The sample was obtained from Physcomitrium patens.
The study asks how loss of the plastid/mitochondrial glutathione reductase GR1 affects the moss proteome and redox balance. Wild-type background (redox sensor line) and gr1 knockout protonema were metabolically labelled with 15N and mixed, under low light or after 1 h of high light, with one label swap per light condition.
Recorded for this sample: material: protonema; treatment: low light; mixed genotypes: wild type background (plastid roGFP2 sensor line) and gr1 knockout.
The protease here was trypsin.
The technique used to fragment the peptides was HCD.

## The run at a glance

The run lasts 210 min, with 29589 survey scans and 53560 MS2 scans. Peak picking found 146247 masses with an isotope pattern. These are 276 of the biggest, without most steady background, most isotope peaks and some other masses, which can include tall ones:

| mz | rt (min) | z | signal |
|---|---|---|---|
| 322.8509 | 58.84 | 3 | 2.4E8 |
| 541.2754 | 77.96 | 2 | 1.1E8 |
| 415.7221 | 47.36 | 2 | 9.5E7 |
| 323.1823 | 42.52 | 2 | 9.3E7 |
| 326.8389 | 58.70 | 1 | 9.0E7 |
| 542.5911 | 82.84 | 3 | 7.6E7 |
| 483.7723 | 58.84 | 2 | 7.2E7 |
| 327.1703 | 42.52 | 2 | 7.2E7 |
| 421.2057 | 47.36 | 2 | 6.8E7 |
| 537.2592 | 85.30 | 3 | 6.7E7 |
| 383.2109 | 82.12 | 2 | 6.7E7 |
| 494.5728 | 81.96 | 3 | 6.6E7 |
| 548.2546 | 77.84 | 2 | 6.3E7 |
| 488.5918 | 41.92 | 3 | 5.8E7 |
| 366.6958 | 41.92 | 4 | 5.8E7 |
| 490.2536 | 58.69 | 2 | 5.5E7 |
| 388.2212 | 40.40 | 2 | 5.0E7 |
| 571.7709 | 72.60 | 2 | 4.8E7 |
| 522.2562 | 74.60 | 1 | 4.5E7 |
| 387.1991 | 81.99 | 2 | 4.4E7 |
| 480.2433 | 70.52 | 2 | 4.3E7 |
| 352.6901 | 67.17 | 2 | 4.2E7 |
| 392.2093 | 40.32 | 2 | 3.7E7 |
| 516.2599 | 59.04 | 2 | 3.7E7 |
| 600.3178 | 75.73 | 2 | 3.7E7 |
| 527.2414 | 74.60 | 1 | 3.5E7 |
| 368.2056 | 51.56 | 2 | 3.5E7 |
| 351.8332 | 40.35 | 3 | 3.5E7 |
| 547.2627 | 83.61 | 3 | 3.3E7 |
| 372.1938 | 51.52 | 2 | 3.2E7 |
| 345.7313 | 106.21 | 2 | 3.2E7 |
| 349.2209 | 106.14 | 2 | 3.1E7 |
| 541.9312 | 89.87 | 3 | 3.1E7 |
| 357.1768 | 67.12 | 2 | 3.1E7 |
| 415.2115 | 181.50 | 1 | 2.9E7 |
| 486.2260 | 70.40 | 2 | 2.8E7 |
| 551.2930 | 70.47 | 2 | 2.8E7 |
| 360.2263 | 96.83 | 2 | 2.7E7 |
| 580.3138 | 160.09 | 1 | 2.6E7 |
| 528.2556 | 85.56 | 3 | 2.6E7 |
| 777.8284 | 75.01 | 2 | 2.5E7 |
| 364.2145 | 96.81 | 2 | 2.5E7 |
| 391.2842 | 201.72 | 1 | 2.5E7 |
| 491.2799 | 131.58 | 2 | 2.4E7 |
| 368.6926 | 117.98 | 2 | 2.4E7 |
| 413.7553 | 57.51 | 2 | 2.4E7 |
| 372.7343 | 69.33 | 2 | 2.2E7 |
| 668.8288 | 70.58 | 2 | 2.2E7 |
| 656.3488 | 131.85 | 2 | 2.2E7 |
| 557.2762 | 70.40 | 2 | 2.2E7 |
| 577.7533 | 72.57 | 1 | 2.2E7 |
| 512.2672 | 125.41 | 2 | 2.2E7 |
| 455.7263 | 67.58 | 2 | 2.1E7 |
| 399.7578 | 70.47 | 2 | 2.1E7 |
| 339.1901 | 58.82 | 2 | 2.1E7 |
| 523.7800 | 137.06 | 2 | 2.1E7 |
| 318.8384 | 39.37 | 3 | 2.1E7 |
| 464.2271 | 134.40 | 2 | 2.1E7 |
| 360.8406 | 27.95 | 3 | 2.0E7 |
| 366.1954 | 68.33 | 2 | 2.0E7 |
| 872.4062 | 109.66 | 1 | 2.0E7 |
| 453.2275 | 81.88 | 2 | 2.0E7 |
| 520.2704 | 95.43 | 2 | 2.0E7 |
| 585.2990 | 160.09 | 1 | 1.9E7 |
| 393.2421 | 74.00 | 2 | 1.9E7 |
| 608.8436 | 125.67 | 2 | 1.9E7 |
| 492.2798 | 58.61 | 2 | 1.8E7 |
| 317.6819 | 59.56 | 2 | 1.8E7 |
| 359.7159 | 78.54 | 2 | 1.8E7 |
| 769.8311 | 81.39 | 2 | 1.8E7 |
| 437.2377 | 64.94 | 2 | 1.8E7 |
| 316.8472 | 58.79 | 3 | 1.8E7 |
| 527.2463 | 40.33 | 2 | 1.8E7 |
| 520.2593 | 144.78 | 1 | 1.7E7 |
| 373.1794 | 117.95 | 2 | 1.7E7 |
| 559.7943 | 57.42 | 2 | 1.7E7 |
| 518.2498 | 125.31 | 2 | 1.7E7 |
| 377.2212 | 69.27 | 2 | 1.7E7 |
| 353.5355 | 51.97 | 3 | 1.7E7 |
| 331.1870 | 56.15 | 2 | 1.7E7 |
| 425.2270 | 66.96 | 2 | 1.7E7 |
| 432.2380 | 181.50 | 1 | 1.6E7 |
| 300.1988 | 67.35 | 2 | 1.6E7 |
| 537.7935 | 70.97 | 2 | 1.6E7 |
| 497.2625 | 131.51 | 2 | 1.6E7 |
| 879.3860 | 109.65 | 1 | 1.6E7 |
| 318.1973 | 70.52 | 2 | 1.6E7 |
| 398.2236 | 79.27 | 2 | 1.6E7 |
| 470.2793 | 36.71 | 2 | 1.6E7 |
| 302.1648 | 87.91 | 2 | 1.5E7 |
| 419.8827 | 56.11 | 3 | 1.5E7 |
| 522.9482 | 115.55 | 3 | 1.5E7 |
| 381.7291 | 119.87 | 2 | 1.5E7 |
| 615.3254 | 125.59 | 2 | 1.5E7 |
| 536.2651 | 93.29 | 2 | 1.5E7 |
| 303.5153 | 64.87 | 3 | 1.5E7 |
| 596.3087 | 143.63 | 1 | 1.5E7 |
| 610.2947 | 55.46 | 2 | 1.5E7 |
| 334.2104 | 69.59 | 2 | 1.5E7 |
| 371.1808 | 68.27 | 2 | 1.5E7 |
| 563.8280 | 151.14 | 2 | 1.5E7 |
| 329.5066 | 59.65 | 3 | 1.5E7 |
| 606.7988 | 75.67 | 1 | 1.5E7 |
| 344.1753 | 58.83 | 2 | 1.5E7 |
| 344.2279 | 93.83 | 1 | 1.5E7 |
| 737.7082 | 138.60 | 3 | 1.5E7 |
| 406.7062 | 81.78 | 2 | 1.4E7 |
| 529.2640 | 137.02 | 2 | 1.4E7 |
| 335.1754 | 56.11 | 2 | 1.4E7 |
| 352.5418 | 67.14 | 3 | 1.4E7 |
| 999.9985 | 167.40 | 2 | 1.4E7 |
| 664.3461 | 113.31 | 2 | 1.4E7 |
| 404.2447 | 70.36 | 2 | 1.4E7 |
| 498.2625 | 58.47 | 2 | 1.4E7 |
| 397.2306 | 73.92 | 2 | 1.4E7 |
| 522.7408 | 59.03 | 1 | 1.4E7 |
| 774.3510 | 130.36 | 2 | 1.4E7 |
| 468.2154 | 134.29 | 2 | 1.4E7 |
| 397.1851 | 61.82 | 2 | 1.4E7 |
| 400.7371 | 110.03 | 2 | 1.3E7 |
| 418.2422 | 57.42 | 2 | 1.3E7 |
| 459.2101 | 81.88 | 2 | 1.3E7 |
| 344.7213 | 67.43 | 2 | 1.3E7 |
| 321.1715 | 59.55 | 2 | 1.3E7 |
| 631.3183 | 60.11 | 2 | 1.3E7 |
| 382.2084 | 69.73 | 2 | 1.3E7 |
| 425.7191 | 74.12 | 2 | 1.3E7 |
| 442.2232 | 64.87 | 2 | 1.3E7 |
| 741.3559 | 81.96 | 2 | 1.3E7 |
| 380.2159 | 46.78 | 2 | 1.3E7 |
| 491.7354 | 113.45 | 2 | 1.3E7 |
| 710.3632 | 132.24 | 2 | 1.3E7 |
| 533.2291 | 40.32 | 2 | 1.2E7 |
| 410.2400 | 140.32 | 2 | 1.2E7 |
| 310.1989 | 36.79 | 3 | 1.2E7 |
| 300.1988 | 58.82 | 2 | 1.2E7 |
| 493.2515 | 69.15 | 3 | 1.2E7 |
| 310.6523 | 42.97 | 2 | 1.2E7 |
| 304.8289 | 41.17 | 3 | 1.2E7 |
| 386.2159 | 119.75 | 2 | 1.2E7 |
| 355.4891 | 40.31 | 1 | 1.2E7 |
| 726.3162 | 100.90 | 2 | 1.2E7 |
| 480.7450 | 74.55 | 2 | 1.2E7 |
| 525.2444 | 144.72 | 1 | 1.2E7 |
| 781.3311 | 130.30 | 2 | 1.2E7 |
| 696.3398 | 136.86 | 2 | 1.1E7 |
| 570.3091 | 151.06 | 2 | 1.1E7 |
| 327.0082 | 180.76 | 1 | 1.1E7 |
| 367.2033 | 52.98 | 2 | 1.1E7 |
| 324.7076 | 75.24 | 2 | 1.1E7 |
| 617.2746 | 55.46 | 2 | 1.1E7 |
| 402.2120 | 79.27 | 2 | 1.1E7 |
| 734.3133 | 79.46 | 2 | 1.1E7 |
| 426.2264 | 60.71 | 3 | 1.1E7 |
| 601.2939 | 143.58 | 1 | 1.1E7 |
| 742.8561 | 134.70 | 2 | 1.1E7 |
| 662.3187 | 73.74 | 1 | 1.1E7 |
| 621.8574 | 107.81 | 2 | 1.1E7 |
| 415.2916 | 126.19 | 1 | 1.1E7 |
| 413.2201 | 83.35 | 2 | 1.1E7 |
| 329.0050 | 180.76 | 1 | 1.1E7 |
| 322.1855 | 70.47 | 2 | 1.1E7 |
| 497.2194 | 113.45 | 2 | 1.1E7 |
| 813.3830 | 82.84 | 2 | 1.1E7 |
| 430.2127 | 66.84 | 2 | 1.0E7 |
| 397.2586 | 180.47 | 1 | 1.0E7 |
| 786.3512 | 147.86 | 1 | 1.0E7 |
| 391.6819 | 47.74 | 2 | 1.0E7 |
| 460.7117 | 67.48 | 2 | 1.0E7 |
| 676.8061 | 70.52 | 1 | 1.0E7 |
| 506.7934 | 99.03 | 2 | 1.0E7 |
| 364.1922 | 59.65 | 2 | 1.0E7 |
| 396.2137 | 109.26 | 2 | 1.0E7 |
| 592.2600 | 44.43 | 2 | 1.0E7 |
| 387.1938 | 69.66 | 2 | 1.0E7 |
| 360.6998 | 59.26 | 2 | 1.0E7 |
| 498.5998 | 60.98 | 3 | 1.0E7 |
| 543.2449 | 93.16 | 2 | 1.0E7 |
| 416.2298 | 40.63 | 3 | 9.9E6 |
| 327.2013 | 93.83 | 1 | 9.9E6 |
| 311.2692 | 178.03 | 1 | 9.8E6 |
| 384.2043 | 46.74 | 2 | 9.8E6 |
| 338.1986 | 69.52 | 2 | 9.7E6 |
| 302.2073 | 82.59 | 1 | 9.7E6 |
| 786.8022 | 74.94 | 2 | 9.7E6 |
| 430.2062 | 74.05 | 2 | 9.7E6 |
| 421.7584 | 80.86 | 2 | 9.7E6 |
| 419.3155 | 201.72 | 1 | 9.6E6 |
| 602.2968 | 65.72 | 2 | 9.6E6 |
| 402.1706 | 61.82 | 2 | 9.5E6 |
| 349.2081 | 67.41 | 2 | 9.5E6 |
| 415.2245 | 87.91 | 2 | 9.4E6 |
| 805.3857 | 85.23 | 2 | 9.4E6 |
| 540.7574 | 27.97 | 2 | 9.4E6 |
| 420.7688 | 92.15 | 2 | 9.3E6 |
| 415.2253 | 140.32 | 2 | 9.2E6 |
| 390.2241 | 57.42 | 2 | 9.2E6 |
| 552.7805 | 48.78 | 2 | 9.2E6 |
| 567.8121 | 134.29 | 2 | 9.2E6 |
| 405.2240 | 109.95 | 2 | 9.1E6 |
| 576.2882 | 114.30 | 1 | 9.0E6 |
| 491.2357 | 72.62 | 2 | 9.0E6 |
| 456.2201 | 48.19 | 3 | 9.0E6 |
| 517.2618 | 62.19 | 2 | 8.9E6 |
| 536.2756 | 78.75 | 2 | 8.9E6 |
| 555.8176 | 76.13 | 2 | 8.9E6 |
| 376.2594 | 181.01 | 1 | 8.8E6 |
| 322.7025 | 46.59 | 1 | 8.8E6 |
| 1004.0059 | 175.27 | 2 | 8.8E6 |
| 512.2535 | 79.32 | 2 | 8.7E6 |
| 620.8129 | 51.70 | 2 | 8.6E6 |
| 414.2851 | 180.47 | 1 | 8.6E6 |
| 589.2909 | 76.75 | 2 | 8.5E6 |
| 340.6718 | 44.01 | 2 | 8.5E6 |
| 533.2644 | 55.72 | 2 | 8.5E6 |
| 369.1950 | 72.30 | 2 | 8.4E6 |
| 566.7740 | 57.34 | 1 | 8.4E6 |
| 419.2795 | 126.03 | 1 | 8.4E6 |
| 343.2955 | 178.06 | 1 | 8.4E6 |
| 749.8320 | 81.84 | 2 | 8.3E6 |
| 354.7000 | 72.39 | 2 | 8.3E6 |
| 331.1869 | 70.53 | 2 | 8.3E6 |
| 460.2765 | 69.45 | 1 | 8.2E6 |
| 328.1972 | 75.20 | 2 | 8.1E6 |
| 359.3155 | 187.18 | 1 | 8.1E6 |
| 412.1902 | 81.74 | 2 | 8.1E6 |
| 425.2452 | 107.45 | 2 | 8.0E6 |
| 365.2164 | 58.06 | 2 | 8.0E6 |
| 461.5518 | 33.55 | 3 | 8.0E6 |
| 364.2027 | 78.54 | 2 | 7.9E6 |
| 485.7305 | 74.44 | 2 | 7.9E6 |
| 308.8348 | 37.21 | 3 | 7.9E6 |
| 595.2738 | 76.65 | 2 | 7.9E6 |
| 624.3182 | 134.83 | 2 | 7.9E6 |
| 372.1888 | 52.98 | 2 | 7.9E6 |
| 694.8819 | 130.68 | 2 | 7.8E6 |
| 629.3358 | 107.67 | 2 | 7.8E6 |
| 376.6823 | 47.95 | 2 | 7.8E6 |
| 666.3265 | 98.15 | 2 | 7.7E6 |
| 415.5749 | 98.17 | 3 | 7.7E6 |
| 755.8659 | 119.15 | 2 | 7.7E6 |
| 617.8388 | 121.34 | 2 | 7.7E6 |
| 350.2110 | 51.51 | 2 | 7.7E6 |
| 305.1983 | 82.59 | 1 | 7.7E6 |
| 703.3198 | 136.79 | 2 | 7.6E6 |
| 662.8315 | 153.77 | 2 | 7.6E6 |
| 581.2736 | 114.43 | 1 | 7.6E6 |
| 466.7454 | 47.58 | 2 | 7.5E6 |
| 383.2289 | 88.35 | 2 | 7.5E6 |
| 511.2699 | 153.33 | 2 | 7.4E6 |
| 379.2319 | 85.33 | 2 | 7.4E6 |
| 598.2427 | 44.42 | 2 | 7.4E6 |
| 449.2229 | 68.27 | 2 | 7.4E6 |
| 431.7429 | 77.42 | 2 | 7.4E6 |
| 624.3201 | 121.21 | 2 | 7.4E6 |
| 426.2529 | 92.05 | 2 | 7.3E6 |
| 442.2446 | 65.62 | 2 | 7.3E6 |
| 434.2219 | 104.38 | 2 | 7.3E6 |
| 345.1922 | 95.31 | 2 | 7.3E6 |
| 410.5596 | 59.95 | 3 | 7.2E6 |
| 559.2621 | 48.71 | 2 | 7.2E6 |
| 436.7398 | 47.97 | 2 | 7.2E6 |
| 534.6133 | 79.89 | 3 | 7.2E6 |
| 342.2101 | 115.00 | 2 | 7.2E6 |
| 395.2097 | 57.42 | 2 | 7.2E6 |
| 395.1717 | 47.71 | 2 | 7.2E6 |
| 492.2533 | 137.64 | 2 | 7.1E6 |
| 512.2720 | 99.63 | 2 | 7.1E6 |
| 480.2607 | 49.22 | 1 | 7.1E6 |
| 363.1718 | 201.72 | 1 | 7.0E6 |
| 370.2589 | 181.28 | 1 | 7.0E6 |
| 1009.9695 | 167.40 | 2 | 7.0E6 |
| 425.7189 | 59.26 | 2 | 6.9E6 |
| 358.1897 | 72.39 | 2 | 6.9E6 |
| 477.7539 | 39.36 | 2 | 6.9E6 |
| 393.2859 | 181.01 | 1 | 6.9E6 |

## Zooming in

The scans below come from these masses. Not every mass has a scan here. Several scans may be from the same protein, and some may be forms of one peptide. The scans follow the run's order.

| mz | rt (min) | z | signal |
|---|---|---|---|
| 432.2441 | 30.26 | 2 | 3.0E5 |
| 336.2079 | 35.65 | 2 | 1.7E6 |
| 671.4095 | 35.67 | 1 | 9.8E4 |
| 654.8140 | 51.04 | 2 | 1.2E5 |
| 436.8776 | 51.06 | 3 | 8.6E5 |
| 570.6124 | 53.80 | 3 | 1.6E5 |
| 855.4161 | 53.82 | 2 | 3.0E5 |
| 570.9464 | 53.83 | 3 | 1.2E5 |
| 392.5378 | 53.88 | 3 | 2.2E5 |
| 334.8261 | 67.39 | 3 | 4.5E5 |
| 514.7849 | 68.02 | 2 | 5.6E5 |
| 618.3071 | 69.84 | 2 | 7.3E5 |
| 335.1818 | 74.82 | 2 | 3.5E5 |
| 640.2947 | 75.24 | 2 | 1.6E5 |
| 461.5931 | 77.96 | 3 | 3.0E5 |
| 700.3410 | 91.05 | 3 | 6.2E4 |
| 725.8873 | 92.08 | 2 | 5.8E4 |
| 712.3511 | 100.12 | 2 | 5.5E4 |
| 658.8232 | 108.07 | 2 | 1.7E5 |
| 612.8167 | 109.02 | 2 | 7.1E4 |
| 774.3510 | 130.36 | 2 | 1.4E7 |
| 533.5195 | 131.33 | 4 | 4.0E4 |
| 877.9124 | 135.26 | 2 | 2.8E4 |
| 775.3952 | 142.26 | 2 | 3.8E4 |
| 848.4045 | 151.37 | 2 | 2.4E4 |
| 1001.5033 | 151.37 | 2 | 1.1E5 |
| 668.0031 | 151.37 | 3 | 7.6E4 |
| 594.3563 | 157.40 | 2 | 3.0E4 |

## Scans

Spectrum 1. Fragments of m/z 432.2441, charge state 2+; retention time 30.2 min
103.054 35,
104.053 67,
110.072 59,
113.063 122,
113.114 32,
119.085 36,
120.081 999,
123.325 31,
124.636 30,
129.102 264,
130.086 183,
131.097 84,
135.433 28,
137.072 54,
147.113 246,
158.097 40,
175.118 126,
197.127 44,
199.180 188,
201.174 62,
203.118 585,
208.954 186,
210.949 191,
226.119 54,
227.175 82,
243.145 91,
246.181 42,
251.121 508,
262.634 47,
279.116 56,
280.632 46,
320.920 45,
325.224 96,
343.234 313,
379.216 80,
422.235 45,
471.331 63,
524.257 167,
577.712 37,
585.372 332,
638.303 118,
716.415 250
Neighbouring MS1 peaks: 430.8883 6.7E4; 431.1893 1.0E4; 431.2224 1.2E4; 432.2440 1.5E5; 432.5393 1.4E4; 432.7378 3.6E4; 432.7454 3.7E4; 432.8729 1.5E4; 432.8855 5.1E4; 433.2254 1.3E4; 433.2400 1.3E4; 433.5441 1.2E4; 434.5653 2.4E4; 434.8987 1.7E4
Peak assignments:
| m/z | ion |
|---|---|
| 104.053 | M immonium |
| 120.081 | F immonium |
| 129.102 | y1-H2O |
| 130.086 | y1-NH3 |
| 147.113 | y1 |
| 197.127 | PV internal |
| 243.145 | NK internal |
| 246.181 | y2 |
| 251.121 | a2 |
| 279.116 | b2 |
| 325.224 | y3-H2O |
| 343.234 | y3 |
| 471.331 | y4 |
| 585.372 | y5 |
| 716.415 | y6 |
First choice: FMNKPVK [confident]
Protein: RNA helicase (LOC112284369, A9SY53)

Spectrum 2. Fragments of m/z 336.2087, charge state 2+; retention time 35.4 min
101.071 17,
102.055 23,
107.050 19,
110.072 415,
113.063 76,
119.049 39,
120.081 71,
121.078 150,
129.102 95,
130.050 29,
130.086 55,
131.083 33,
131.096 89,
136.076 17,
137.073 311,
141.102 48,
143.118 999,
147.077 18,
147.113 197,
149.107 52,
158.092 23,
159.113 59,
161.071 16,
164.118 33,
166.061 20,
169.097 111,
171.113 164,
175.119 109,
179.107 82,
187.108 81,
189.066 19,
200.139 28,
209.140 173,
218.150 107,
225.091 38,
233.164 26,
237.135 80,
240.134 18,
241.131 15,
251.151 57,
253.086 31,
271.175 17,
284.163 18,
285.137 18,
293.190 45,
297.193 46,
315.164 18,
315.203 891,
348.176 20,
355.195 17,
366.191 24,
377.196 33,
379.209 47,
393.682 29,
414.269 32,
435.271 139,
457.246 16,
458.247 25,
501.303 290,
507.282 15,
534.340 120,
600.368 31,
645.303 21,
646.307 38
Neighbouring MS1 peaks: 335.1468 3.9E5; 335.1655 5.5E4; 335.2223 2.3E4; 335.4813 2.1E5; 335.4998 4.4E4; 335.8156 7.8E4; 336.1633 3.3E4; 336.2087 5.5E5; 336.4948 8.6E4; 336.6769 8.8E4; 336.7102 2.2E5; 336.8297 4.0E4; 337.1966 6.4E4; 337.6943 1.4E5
Peak assignments:
| m/z | ion |
|---|---|
| 129.102 | y1-H2O |
| 130.086 | y1-NH3 |
| 141.102 | PA-CO internal |
| 143.118 | a2 |
| 147.113 | y1 |
| 159.113 | VS-CO internal |
| 169.097 | PA internal |
| 171.113 | b2 |
| 187.108 | VS internal |
| 200.139 | y2-H2O |
| 218.150 | y2 |
| 240.134 | b3-H2O |
| 284.163 | SVP internal |
| 297.193 | y3-H2O |
| 315.203 | y3 |
| 355.195 | SVPA internal |
| 414.269 | y4 |
| 501.303 | y5 |
| 600.368 | y6 |
First choice: AVSVPAK [confident]
Protein: Phosphate transporter (LOC112275027, A0A2K1IPB6)

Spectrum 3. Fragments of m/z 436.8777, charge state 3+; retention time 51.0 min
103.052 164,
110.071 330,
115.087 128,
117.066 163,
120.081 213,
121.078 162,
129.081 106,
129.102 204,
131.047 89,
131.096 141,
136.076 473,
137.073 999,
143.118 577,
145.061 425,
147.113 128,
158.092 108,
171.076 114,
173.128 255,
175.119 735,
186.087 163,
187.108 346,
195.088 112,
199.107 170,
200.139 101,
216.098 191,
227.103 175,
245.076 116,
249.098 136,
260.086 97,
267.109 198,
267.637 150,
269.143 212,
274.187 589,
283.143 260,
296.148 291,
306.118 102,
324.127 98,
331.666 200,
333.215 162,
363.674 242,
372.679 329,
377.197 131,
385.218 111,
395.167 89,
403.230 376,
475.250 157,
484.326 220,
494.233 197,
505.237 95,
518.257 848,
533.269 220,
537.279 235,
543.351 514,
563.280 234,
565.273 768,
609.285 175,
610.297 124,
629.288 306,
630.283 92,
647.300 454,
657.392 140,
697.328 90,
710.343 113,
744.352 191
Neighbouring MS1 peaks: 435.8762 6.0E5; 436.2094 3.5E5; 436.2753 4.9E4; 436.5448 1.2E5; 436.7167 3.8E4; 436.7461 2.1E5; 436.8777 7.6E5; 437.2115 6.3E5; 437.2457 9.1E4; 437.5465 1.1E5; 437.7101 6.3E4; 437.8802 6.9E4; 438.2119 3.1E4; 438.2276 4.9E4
Peak assignments:
| m/z | ion |
|---|---|
| 110.071 | H immonium |
| 143.118 | a2 |
| 158.092 | y1-NH3 |
| 175.119 | y1 |
| 195.088 | HG internal |
| 199.107 | PE-CO internal |
| 227.103 | PE internal |
| 245.076 | ED internal |
| 249.098 | EH-H2O internal |
| 267.109 | EH internal |
| 274.187 | y2 |
| 283.143 | b6++ |
| 306.118 | EHG-H2O internal |
| 324.127 | EHG internal |
| 331.666 | b7++ |
| 363.674 | y6-H2O++ |
| 372.679 | y6++ |
| 385.218 | y3-H2O |
| 395.167 | EHGA internal |
| 403.230 | y3 |
| 494.233 | b5 |
| 505.237 | y9++ |
| 518.257 | y4 |
| 537.279 | a6 |
| 565.273 | b6 |
| 629.288 | y5-H2O |
| 647.300 | y5 |
| 744.352 | y6 |
First choice: GLEHGAPEDEVR [confident]
Protein: Superoxide dismutase [Cu-Zn] (LOC112276758, A9RN26)

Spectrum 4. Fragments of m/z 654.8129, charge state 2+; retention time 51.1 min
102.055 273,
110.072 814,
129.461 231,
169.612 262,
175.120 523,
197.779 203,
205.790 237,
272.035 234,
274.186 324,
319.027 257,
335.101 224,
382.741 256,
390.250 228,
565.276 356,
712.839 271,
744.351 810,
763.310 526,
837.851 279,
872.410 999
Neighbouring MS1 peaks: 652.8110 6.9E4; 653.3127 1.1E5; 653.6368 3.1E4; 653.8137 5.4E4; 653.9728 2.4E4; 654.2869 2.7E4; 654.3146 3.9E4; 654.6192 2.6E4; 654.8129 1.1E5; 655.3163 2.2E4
The same neutral mass as scan 3, at another charge and at about the same time. Shared peaks include scan 3's b6, y1, y2 and y6.
Peak assignments:
| m/z | ion |
|---|---|
| 102.055 | E immonium |
| 110.072 | H immonium |
| 175.120 | y1 |
| 274.186 | y2 |
| 565.276 | b6 |
| 744.351 | y6 |
| 872.410 | y8 |
First choice: GLEHGAPEDEVR [fairly confident]
Protein: Superoxide dismutase [Cu-Zn] (LOC112276758, A9RN26)

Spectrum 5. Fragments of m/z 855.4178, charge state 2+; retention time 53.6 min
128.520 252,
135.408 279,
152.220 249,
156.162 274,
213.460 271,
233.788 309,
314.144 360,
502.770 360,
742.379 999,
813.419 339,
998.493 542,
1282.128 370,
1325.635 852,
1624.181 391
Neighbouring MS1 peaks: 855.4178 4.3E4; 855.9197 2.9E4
Peak assignments:
| m/z | ion |
|---|---|
| 314.144 | b3 |
| 742.379 | y8 |
| 813.419 | y9 |
| 998.493 | y11 |
| 1325.635 | y14 |
First choice: AQNAPTENAAPATSPGGR [fairly confident]
Protein: Uncharacterized protein (LOC112275113, A9SP58)

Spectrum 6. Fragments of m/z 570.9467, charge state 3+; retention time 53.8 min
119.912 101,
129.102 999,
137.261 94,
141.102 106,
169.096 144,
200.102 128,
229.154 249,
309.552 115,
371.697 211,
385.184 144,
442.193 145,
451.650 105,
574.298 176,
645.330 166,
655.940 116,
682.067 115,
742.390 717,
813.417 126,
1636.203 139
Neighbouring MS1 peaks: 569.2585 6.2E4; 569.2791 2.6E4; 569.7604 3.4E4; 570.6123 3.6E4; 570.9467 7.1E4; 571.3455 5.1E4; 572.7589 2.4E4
Peak assignments:
| m/z | ion |
|---|---|
| 141.102 | AP-CO internal |
| 169.096 | AP internal |
| 200.102 | b2 |
| 371.697 | y8++ |
| 385.184 | b4 |
| 442.193 | PTEN internal |
| 574.298 | y6 |
| 645.330 | y7 |
| 742.390 | y8 |
| 813.417 | y9 |
First choice: AQNAPTENAAPATSPGGR as its M+1 isotope [fairly confident]
Protein: Uncharacterized protein (LOC112275113, A9SP58)

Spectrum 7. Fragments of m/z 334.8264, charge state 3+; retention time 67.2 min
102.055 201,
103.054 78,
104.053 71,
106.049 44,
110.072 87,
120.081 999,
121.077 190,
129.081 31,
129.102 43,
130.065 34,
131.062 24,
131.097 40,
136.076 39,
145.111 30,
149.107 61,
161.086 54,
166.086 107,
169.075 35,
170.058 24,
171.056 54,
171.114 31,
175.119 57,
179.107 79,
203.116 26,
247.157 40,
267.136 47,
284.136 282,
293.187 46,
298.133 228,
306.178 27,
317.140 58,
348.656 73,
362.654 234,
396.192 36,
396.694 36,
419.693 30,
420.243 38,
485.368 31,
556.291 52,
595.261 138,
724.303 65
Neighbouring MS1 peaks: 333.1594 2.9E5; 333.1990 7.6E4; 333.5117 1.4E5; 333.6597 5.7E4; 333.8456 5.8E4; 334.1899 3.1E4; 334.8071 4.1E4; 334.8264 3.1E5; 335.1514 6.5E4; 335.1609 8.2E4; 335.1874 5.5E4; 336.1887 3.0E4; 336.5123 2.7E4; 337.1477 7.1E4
Peak assignments: -
First choice: unknown

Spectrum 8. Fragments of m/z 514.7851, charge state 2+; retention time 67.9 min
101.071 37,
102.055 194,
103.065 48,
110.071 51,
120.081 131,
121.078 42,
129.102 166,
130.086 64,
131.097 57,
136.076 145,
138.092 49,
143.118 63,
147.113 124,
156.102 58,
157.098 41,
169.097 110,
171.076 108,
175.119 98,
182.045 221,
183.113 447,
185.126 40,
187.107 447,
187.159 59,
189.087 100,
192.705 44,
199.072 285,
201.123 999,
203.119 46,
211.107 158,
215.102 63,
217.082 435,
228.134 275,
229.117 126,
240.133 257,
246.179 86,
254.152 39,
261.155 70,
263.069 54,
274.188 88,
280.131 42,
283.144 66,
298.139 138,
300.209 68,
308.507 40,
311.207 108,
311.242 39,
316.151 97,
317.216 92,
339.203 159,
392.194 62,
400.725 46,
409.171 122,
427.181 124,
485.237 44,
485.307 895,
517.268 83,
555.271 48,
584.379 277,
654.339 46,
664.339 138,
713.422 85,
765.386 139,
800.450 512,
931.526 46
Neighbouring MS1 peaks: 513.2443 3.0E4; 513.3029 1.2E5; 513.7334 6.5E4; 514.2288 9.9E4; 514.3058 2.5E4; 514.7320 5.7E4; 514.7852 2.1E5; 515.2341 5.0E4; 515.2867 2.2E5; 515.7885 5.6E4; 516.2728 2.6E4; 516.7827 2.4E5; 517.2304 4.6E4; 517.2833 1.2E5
Peak assignments:
| m/z | ion |
|---|---|
| 102.055 | a1 |
| 129.102 | y1-H2O |
| 130.086 | y1-NH3 |
| 147.113 | y1 |
| 169.097 | PA internal |
| 187.107 | VS internal |
| 189.087 | SE-CO internal |
| 199.072 | SE-H2O internal |
| 201.123 | a2 |
| 211.107 | b2-H2O |
| 217.082 | SE internal |
| 229.117 | b2 |
| 240.133 | PAA internal |
| 246.179 | y2 |
| 298.139 | b3-H2O |
| 316.151 | b3 |
| 317.216 | y3 |
| 339.203 | VPAA internal |
| 400.725 | y8++ |
| 427.181 | b4-H2O |
| 485.307 | y5 |
| 584.379 | y6 |
| 713.422 | y7 |
| 765.386 | b8-H2O |
| 800.450 | y8 |
First choice: EVSEVPAAVK [confident]
Protein: Uncharacterized protein (LOC112275113, A9SP58)

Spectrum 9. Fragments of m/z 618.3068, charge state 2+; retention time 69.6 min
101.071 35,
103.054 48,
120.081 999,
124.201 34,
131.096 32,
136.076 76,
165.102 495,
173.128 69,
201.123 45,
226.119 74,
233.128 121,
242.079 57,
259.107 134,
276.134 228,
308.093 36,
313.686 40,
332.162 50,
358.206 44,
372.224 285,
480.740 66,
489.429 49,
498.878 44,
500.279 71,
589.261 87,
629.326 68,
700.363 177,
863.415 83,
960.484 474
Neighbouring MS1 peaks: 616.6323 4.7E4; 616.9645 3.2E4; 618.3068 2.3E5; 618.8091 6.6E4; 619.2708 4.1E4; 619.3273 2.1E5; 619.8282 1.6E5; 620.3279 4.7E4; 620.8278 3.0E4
Peak assignments:
| m/z | ion |
|---|---|
| 101.071 | Q immonium |
| 120.081 | F immonium |
| 136.076 | Y immonium |
| 226.119 | QP internal |
| 259.107 | b2-NH3 |
| 276.134 | b2 |
| 332.162 | PYA internal |
| 372.224 | y3 |
| 480.740 | y9++ |
| 500.279 | y5 |
| 589.261 | PYAEGA internal |
| 629.326 | y6 |
| 700.363 | y7 |
| 863.415 | y8 |
| 960.484 | y9 |
First choice: FQPYAEGAPQK [confident]
Protein: Uncharacterized protein (LOC112283598, A9U091)

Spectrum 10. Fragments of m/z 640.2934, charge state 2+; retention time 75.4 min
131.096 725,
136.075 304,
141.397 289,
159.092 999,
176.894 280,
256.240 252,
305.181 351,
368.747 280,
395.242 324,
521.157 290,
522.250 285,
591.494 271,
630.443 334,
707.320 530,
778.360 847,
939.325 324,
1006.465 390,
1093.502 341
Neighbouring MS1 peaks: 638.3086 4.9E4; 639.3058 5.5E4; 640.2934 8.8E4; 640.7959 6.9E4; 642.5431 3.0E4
Peak assignments:
| m/z | ion |
|---|---|
| 159.092 | W immonium |
| 305.181 | y3 |
| 707.320 | y7 |
| 778.360 | y8 |
| 1006.465 | y10 |
| 1093.502 | y11 |
First choice: WSDIAGESETGK [fairly confident]
Protein: CRAL-TRIO domain-containing protein (LOC112290784, A9TG24)

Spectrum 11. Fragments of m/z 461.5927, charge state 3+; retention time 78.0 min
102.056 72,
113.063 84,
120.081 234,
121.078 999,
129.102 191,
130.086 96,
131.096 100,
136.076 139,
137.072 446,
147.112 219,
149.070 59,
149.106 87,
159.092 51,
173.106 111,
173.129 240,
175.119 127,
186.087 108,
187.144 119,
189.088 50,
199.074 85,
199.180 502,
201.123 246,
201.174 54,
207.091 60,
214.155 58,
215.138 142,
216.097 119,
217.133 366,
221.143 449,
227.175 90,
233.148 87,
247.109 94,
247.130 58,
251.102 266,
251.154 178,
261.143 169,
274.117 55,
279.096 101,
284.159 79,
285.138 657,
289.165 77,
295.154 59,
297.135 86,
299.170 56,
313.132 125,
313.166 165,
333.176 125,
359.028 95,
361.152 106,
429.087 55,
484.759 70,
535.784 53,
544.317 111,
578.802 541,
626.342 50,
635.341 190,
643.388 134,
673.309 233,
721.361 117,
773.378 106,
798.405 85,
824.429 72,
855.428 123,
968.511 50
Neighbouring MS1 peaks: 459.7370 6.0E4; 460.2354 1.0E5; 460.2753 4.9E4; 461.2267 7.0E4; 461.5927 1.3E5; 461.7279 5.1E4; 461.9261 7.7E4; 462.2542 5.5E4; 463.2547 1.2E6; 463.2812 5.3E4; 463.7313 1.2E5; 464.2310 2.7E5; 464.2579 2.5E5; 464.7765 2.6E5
Peak assignments:
| m/z | ion |
|---|---|
| 102.056 | E immonium |
| 129.102 | y1-H2O |
| 130.086 | y1-NH3 |
| 147.112 | y1 |
| 199.180 | a2 |
| 227.175 | b2 |
| 333.176 | y3 |
| 484.759 | y9++ |
| 578.802 | y11++ |
| 626.342 | y12-H2O++ |
| 635.341 | y12++ |
| 798.405 | y7 |
| 855.428 | y8 |
| 968.511 | y9 |
First choice: LLSTLGPRPDGEK [confident]
Protein: trans-cinnamate 4-monooxygenase (LOC112277388, A0A2K1IEE9)

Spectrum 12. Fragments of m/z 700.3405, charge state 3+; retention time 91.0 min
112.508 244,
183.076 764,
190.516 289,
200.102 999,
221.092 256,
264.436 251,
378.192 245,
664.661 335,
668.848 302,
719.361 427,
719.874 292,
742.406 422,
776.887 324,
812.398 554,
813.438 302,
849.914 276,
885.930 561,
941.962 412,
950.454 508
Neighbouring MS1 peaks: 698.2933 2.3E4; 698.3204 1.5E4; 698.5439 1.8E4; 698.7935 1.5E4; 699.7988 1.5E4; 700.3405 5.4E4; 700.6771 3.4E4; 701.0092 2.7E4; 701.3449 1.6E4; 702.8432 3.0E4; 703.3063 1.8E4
Peak assignments:
| m/z | ion |
|---|---|
| 183.076 | b2-NH3 |
| 200.102 | b2 |
| 668.848 | y14++ |
| 719.361 | y15++ |
| 742.406 | y8 |
| 776.887 | y16++ |
| 812.398 | y17++ |
| 813.438 | y9 |
| 885.930 | y18++ |
| 950.454 | y19++ |
First choice: AQEFADTGIDHTAPPATAGTK [fairly confident]
Protein: Uncharacterized protein (LOC112275113, A9SP58)

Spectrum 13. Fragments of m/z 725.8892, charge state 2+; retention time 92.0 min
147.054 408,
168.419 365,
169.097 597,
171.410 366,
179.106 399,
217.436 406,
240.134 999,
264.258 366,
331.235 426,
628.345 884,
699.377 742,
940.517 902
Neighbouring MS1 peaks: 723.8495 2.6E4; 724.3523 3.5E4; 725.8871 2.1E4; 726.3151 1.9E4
Peak assignments:
| m/z | ion |
|---|---|
| 169.097 | b2 |
| 240.134 | b3 |
| 628.345 | y5 |
| 699.377 | y6 |
| 940.517 | y8 |
First choice: APAAEALQAPVEQR [fairly confident]
Protein: Uncharacterized protein (LOC112296138, A9SRU7)

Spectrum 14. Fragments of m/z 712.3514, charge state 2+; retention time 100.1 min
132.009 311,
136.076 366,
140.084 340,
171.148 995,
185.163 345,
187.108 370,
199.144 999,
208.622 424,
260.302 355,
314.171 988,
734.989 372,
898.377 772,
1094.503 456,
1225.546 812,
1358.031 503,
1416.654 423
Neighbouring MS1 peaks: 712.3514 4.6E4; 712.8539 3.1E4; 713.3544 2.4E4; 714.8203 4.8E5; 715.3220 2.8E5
Peak assignments:
| m/z | ion |
|---|---|
| 136.076 | Y immonium |
| 171.148 | a2 |
| 199.144 | b2 |
| 314.171 | b3 |
| 898.377 | y7 |
| 1225.546 | y10 |
First choice: VVDVIYEEESNK [leaning]
Protein: Amine oxidase domain-containing protein (LOC112274541, A0A2K1IRT2), if the peptide is right

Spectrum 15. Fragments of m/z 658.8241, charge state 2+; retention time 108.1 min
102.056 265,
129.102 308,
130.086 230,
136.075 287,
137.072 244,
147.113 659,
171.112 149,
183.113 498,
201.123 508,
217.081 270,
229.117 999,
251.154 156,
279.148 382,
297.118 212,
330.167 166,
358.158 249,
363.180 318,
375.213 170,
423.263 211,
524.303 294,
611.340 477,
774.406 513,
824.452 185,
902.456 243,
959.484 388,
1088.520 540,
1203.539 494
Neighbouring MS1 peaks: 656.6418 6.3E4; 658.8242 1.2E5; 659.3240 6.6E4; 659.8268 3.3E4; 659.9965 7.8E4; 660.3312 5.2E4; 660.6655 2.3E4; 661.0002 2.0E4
Peak assignments:
| m/z | ion |
|---|---|
| 102.056 | E immonium |
| 129.102 | y1-H2O |
| 130.086 | y1-NH3 |
| 136.075 | Y immonium |
| 147.113 | y1 |
| 201.123 | a2 |
| 229.117 | b2 |
| 330.167 | a3 |
| 358.158 | b3 |
| 423.263 | y3 |
| 524.303 | y4 |
| 611.340 | y5 |
| 774.406 | y6 |
| 902.456 | y7 |
| 959.484 | y8 |
| 1088.520 | y9 |
| 1203.539 | y10 |
First choice: LDEGQYSTYIK [confident]
Protein: Uncharacterized protein (LOC112275113, A9SP58)

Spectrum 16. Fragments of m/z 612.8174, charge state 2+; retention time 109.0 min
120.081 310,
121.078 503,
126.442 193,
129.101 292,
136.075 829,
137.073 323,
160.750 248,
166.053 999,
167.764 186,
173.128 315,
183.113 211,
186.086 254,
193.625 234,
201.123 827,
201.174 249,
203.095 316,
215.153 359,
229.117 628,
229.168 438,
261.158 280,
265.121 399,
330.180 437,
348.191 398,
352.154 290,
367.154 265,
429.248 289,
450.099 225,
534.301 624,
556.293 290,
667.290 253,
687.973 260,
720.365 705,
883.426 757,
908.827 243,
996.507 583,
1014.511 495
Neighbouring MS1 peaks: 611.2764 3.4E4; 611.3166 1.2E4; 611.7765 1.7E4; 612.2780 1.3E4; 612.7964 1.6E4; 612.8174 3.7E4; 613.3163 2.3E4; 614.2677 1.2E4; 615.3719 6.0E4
Peak assignments:
| m/z | ion |
|---|---|
| 136.075 | Y immonium |
| 201.123 | a2 |
| 229.117 | b2 |
| 534.301 | y4 |
| 720.365 | y6 |
| 883.426 | y7 |
| 996.507 | y8 |
First choice: EVLYGEPVYR [fairly confident]
Protein: HMA domain-containing protein (LOC112277510, A0A2K1IEJ7)

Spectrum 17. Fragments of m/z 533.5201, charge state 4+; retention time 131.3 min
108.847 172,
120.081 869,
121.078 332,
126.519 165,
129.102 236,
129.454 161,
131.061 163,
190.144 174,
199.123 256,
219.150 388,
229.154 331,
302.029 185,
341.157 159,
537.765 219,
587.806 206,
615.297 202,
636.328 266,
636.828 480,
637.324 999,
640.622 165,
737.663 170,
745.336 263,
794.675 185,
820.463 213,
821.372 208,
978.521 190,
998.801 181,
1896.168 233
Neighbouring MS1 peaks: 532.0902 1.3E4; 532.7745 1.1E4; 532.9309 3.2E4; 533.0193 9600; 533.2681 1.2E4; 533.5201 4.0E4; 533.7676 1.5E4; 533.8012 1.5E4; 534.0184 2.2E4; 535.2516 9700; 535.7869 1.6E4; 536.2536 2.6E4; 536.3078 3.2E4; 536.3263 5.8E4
Peak assignments: -
First choice: unknown

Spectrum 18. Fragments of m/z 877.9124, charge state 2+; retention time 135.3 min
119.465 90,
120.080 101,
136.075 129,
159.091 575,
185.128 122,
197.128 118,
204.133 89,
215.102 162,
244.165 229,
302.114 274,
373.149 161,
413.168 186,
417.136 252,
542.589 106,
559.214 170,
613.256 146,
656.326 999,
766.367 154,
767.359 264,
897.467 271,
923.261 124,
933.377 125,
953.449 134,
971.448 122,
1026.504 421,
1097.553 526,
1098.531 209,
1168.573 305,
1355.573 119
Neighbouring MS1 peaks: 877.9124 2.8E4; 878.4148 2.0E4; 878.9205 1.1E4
Peak assignments:
| m/z | ion |
|---|---|
| 159.091 | W immonium |
| 215.102 | b2 |
| 244.165 | y2 |
| 302.114 | DW internal |
| 373.149 | WDA internal |
| 413.168 | PGEE internal |
| 417.136 | DWD internal |
| 656.326 | y6 |
| 766.367 | y7-H2O |
| 767.359 | y7-NH3 |
| 897.467 | y8 |
| 953.449 | b9-H2O |
| 971.448 | b9 |
| 1026.504 | y9 |
| 1097.553 | y10 |
| 1168.573 | y11 |
First choice: VDWDAAAEIQPGEEPK [confident]
Protein: Uncharacterized protein (LOC112292938, A0A2K1JCE5)

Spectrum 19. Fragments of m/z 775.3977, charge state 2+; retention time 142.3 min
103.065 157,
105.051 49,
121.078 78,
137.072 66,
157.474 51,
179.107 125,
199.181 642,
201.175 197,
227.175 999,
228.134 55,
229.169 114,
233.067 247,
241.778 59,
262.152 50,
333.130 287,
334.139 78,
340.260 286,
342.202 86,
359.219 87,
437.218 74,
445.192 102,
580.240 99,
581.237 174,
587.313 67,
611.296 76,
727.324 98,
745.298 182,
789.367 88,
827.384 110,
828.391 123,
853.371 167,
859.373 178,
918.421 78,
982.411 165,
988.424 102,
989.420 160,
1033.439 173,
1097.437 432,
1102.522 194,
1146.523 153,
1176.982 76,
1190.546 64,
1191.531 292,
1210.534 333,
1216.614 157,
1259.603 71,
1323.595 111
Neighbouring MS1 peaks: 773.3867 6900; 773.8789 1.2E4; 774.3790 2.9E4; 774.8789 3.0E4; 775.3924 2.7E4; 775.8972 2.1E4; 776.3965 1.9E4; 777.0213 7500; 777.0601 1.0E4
Peak assignments:
| m/z | ion |
|---|---|
| 199.181 | a2 |
| 227.175 | b2 |
| 262.152 | y2 |
| 340.260 | b3 |
| 342.202 | ILD internal |
| 445.192 | LDES internal |
| 587.313 | y5-CH4SO |
| 789.367 | y7-CH4SO |
| 853.371 | y7 |
| 918.421 | y8-CH4SO |
| 982.411 | y8 |
| 1033.439 | y9-CH4SO |
| 1097.437 | y9 |
| 1146.523 | y10-CH4SO |
| 1210.534 | y10 |
| 1259.603 | y11-CH4SO |
| 1323.595 | y11 |
First choice: LLILDESDEM(ox)LSR [fairly confident]
Protein: a variant or close relative of RNA helicase (LOC112284369, A9SY53)

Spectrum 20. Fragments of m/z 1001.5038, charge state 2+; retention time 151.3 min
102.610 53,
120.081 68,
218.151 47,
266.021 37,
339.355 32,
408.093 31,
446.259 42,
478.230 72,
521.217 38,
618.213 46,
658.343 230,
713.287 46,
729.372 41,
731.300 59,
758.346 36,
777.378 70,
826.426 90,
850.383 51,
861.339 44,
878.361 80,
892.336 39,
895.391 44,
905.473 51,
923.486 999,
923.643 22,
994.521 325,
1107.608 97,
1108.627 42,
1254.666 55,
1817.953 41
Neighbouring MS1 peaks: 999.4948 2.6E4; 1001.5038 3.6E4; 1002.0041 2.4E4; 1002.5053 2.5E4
Peak assignments:
| m/z | ion |
|---|---|
| 120.081 | F immonium |
| 218.151 | y2 |
| 446.259 | y4 |
| 478.230 | PPAPD internal |
| 658.343 | y6 |
| 729.372 | y7 |
| 731.300 | b7-NH3 |
| 826.426 | y8 |
| 878.361 | b8-NH3 |
| 895.391 | b8 |
| 905.473 | y9-H2O |
| 923.486 | y9 |
| 994.521 | y10 |
| 1107.608 | y11 |
| 1254.666 | y12 |
First choice: LFDSNGNFIAPPAPDVEAK [confident]
Protein: Phosphate transporter (LOC112275027, A0A2K1IPB6)

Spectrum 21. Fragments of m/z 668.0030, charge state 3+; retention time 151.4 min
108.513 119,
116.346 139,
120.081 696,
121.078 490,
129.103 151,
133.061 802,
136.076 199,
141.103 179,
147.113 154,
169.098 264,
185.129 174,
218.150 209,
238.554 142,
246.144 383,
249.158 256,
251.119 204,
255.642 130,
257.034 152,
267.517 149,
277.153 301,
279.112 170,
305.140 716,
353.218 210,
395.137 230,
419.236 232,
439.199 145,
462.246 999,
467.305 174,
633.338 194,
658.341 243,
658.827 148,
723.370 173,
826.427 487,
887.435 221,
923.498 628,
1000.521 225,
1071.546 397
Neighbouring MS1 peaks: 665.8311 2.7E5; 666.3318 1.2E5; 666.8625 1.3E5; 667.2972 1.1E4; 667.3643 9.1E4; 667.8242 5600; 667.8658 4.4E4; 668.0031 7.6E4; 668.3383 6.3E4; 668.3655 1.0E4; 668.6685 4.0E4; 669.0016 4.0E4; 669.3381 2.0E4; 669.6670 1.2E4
The same neutral mass as scan 20, in a different charge state and at about the same time. Recurring here: scan 20's y2, y6 and y8.
Peak assignments:
| m/z | ion |
|---|---|
| 120.081 | F immonium |
| 129.103 | y1-H2O |
| 147.113 | y1 |
| 218.150 | y2 |
| 462.246 | y9++ |
| 658.341 | y6 |
| 826.427 | y8 |
First choice: LFDSNGNFIAPPAPDVEAK [fairly confident]
Protein: Phosphate transporter (LOC112275027, A0A2K1IPB6)

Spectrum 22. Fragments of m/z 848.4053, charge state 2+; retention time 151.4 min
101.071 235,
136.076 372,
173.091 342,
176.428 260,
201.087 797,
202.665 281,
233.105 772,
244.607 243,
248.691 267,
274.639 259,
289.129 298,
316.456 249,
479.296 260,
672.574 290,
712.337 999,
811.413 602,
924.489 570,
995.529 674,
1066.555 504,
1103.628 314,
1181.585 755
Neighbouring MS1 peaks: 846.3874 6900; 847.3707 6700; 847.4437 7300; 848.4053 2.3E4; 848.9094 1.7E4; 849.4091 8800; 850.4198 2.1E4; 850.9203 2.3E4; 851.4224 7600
Peak assignments:
| m/z | ion |
|---|---|
| 173.091 | a2 |
| 201.087 | b2 |
| 712.337 | y5 |
| 811.413 | y6 |
| 924.489 | y7 |
| 995.529 | y8 |
| 1066.555 | y9 |
| 1181.585 | y10 |
First choice: AEANEDAALVFFNER [confident]
Protein: CSC1-like protein ERD4 (LOC112289665, A9S3X9)

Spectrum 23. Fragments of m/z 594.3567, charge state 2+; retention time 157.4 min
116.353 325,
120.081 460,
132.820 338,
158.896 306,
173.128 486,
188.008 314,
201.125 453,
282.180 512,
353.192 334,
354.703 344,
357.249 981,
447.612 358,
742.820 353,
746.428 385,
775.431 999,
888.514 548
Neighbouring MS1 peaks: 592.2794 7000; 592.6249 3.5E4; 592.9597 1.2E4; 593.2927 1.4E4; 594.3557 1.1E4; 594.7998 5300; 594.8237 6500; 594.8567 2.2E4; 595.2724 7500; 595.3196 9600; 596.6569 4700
Peak assignments:
| m/z | ion |
|---|---|
| 120.081 | F immonium |
| 173.128 | a2 |
| 201.125 | b2 |
| 282.180 | b3-H2O |
| 357.249 | y3 |
| 775.431 | y7 |
| 888.514 | y8 |
First choice: VTVIGFVDPLK [fairly confident]
Protein: HMA domain-containing protein (LOC112277510, A0A2K1IEJ7)

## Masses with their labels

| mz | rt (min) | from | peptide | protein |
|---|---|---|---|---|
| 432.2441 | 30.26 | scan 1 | FMNKPVK | RNA helicase (A9SY53) |
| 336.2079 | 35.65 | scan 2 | AVSVPAK | Phosphate transporter (A0A2K1IPB6) |
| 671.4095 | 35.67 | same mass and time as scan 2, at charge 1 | AVSVPAK | Phosphate transporter (A0A2K1IPB6) |
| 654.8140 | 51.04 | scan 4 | GLEHGAPEDEVR | Superoxide dismutase [Cu-Zn] (A9RN26) |
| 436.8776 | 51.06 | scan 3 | GLEHGAPEDEVR | Superoxide dismutase [Cu-Zn] (A9RN26) |
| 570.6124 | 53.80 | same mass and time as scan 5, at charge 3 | AQNAPTENAAPATSPGGR | Uncharacterized protein (A9SP58) |
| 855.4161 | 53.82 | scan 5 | AQNAPTENAAPATSPGGR | Uncharacterized protein (A9SP58) |
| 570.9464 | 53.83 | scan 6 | AQNAPTENAAPATSPGGR as its M+1 isotope | Uncharacterized protein (A9SP58) |
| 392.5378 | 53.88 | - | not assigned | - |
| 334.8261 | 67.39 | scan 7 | not assigned | - |
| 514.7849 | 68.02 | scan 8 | EVSEVPAAVK | Uncharacterized protein (A9SP58) |
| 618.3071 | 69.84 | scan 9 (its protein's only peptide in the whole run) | FQPYAEGAPQK | Uncharacterized protein (A9U091) (rests on one peptide) |
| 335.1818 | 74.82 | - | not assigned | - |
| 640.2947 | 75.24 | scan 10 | WSDIAGESETGK | CRAL-TRIO domain-containing protein (A9TG24) |
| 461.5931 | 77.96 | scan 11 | LLSTLGPRPDGEK | trans-cinnamate 4-monooxygenase (A0A2K1IEE9) |
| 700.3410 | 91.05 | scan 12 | AQEFADTGIDHTAPPATAGTK | Uncharacterized protein (A9SP58) |
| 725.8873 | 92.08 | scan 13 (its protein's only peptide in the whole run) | APAAEALQAPVEQR | Uncharacterized protein (A9SRU7) (rests on one peptide) |
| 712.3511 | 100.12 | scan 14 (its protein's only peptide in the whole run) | VVDVIYEEESNK (uncertain) | Amine oxidase domain-containing protein (A0A2K1IRT2), if the peptide is right (rests on one peptide) |
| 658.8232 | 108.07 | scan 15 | LDEGQYSTYIK | Uncharacterized protein (A9SP58) |
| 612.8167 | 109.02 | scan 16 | EVLYGEPVYR | HMA domain-containing protein (A0A2K1IEJ7) |
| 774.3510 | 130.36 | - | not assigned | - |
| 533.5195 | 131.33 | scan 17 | not assigned | - |
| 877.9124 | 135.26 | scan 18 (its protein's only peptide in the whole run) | VDWDAAAEIQPGEEPK | Uncharacterized protein (A0A2K1JCE5) (rests on one peptide) |
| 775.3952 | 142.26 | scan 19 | LLILDESDEM(ox)LSR | a variant or close relative of RNA helicase (A9SY53) |
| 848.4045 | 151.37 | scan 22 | AEANEDAALVFFNER | CSC1-like protein ERD4 (A9S3X9) |
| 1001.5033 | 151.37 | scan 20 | LFDSNGNFIAPPAPDVEAK | Phosphate transporter (A0A2K1IPB6) |
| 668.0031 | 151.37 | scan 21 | LFDSNGNFIAPPAPDVEAK | Phosphate transporter (A0A2K1IPB6) |
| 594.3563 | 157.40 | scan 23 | VTVIGFVDPLK | HMA domain-containing protein (A0A2K1IEJ7) |

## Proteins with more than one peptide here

- Scans 1 and 19: 2 peptides of RNA helicase (LOC112284369, A9SY53) or of its close relatives.
- Scans 2, 20 and 21: 2 peptides of Phosphate transporter (LOC112275027, A0A2K1IPB6). These scans cover residues 262-280 and 572-578 of its 639 residues.
- Scans 5, 6, 8, 12 and 15: 4 peptides of Uncharacterized protein (LOC112275113, A9SP58). These scans cover residues 7-27, 44-61, 107-117 and 162-171 of its 200 residues.
- Scans 16 and 23: 2 peptides of HMA domain-containing protein (LOC112277510, A0A2K1IEJ7). These scans cover residues 18-27 and 93-103 of its 269 residues.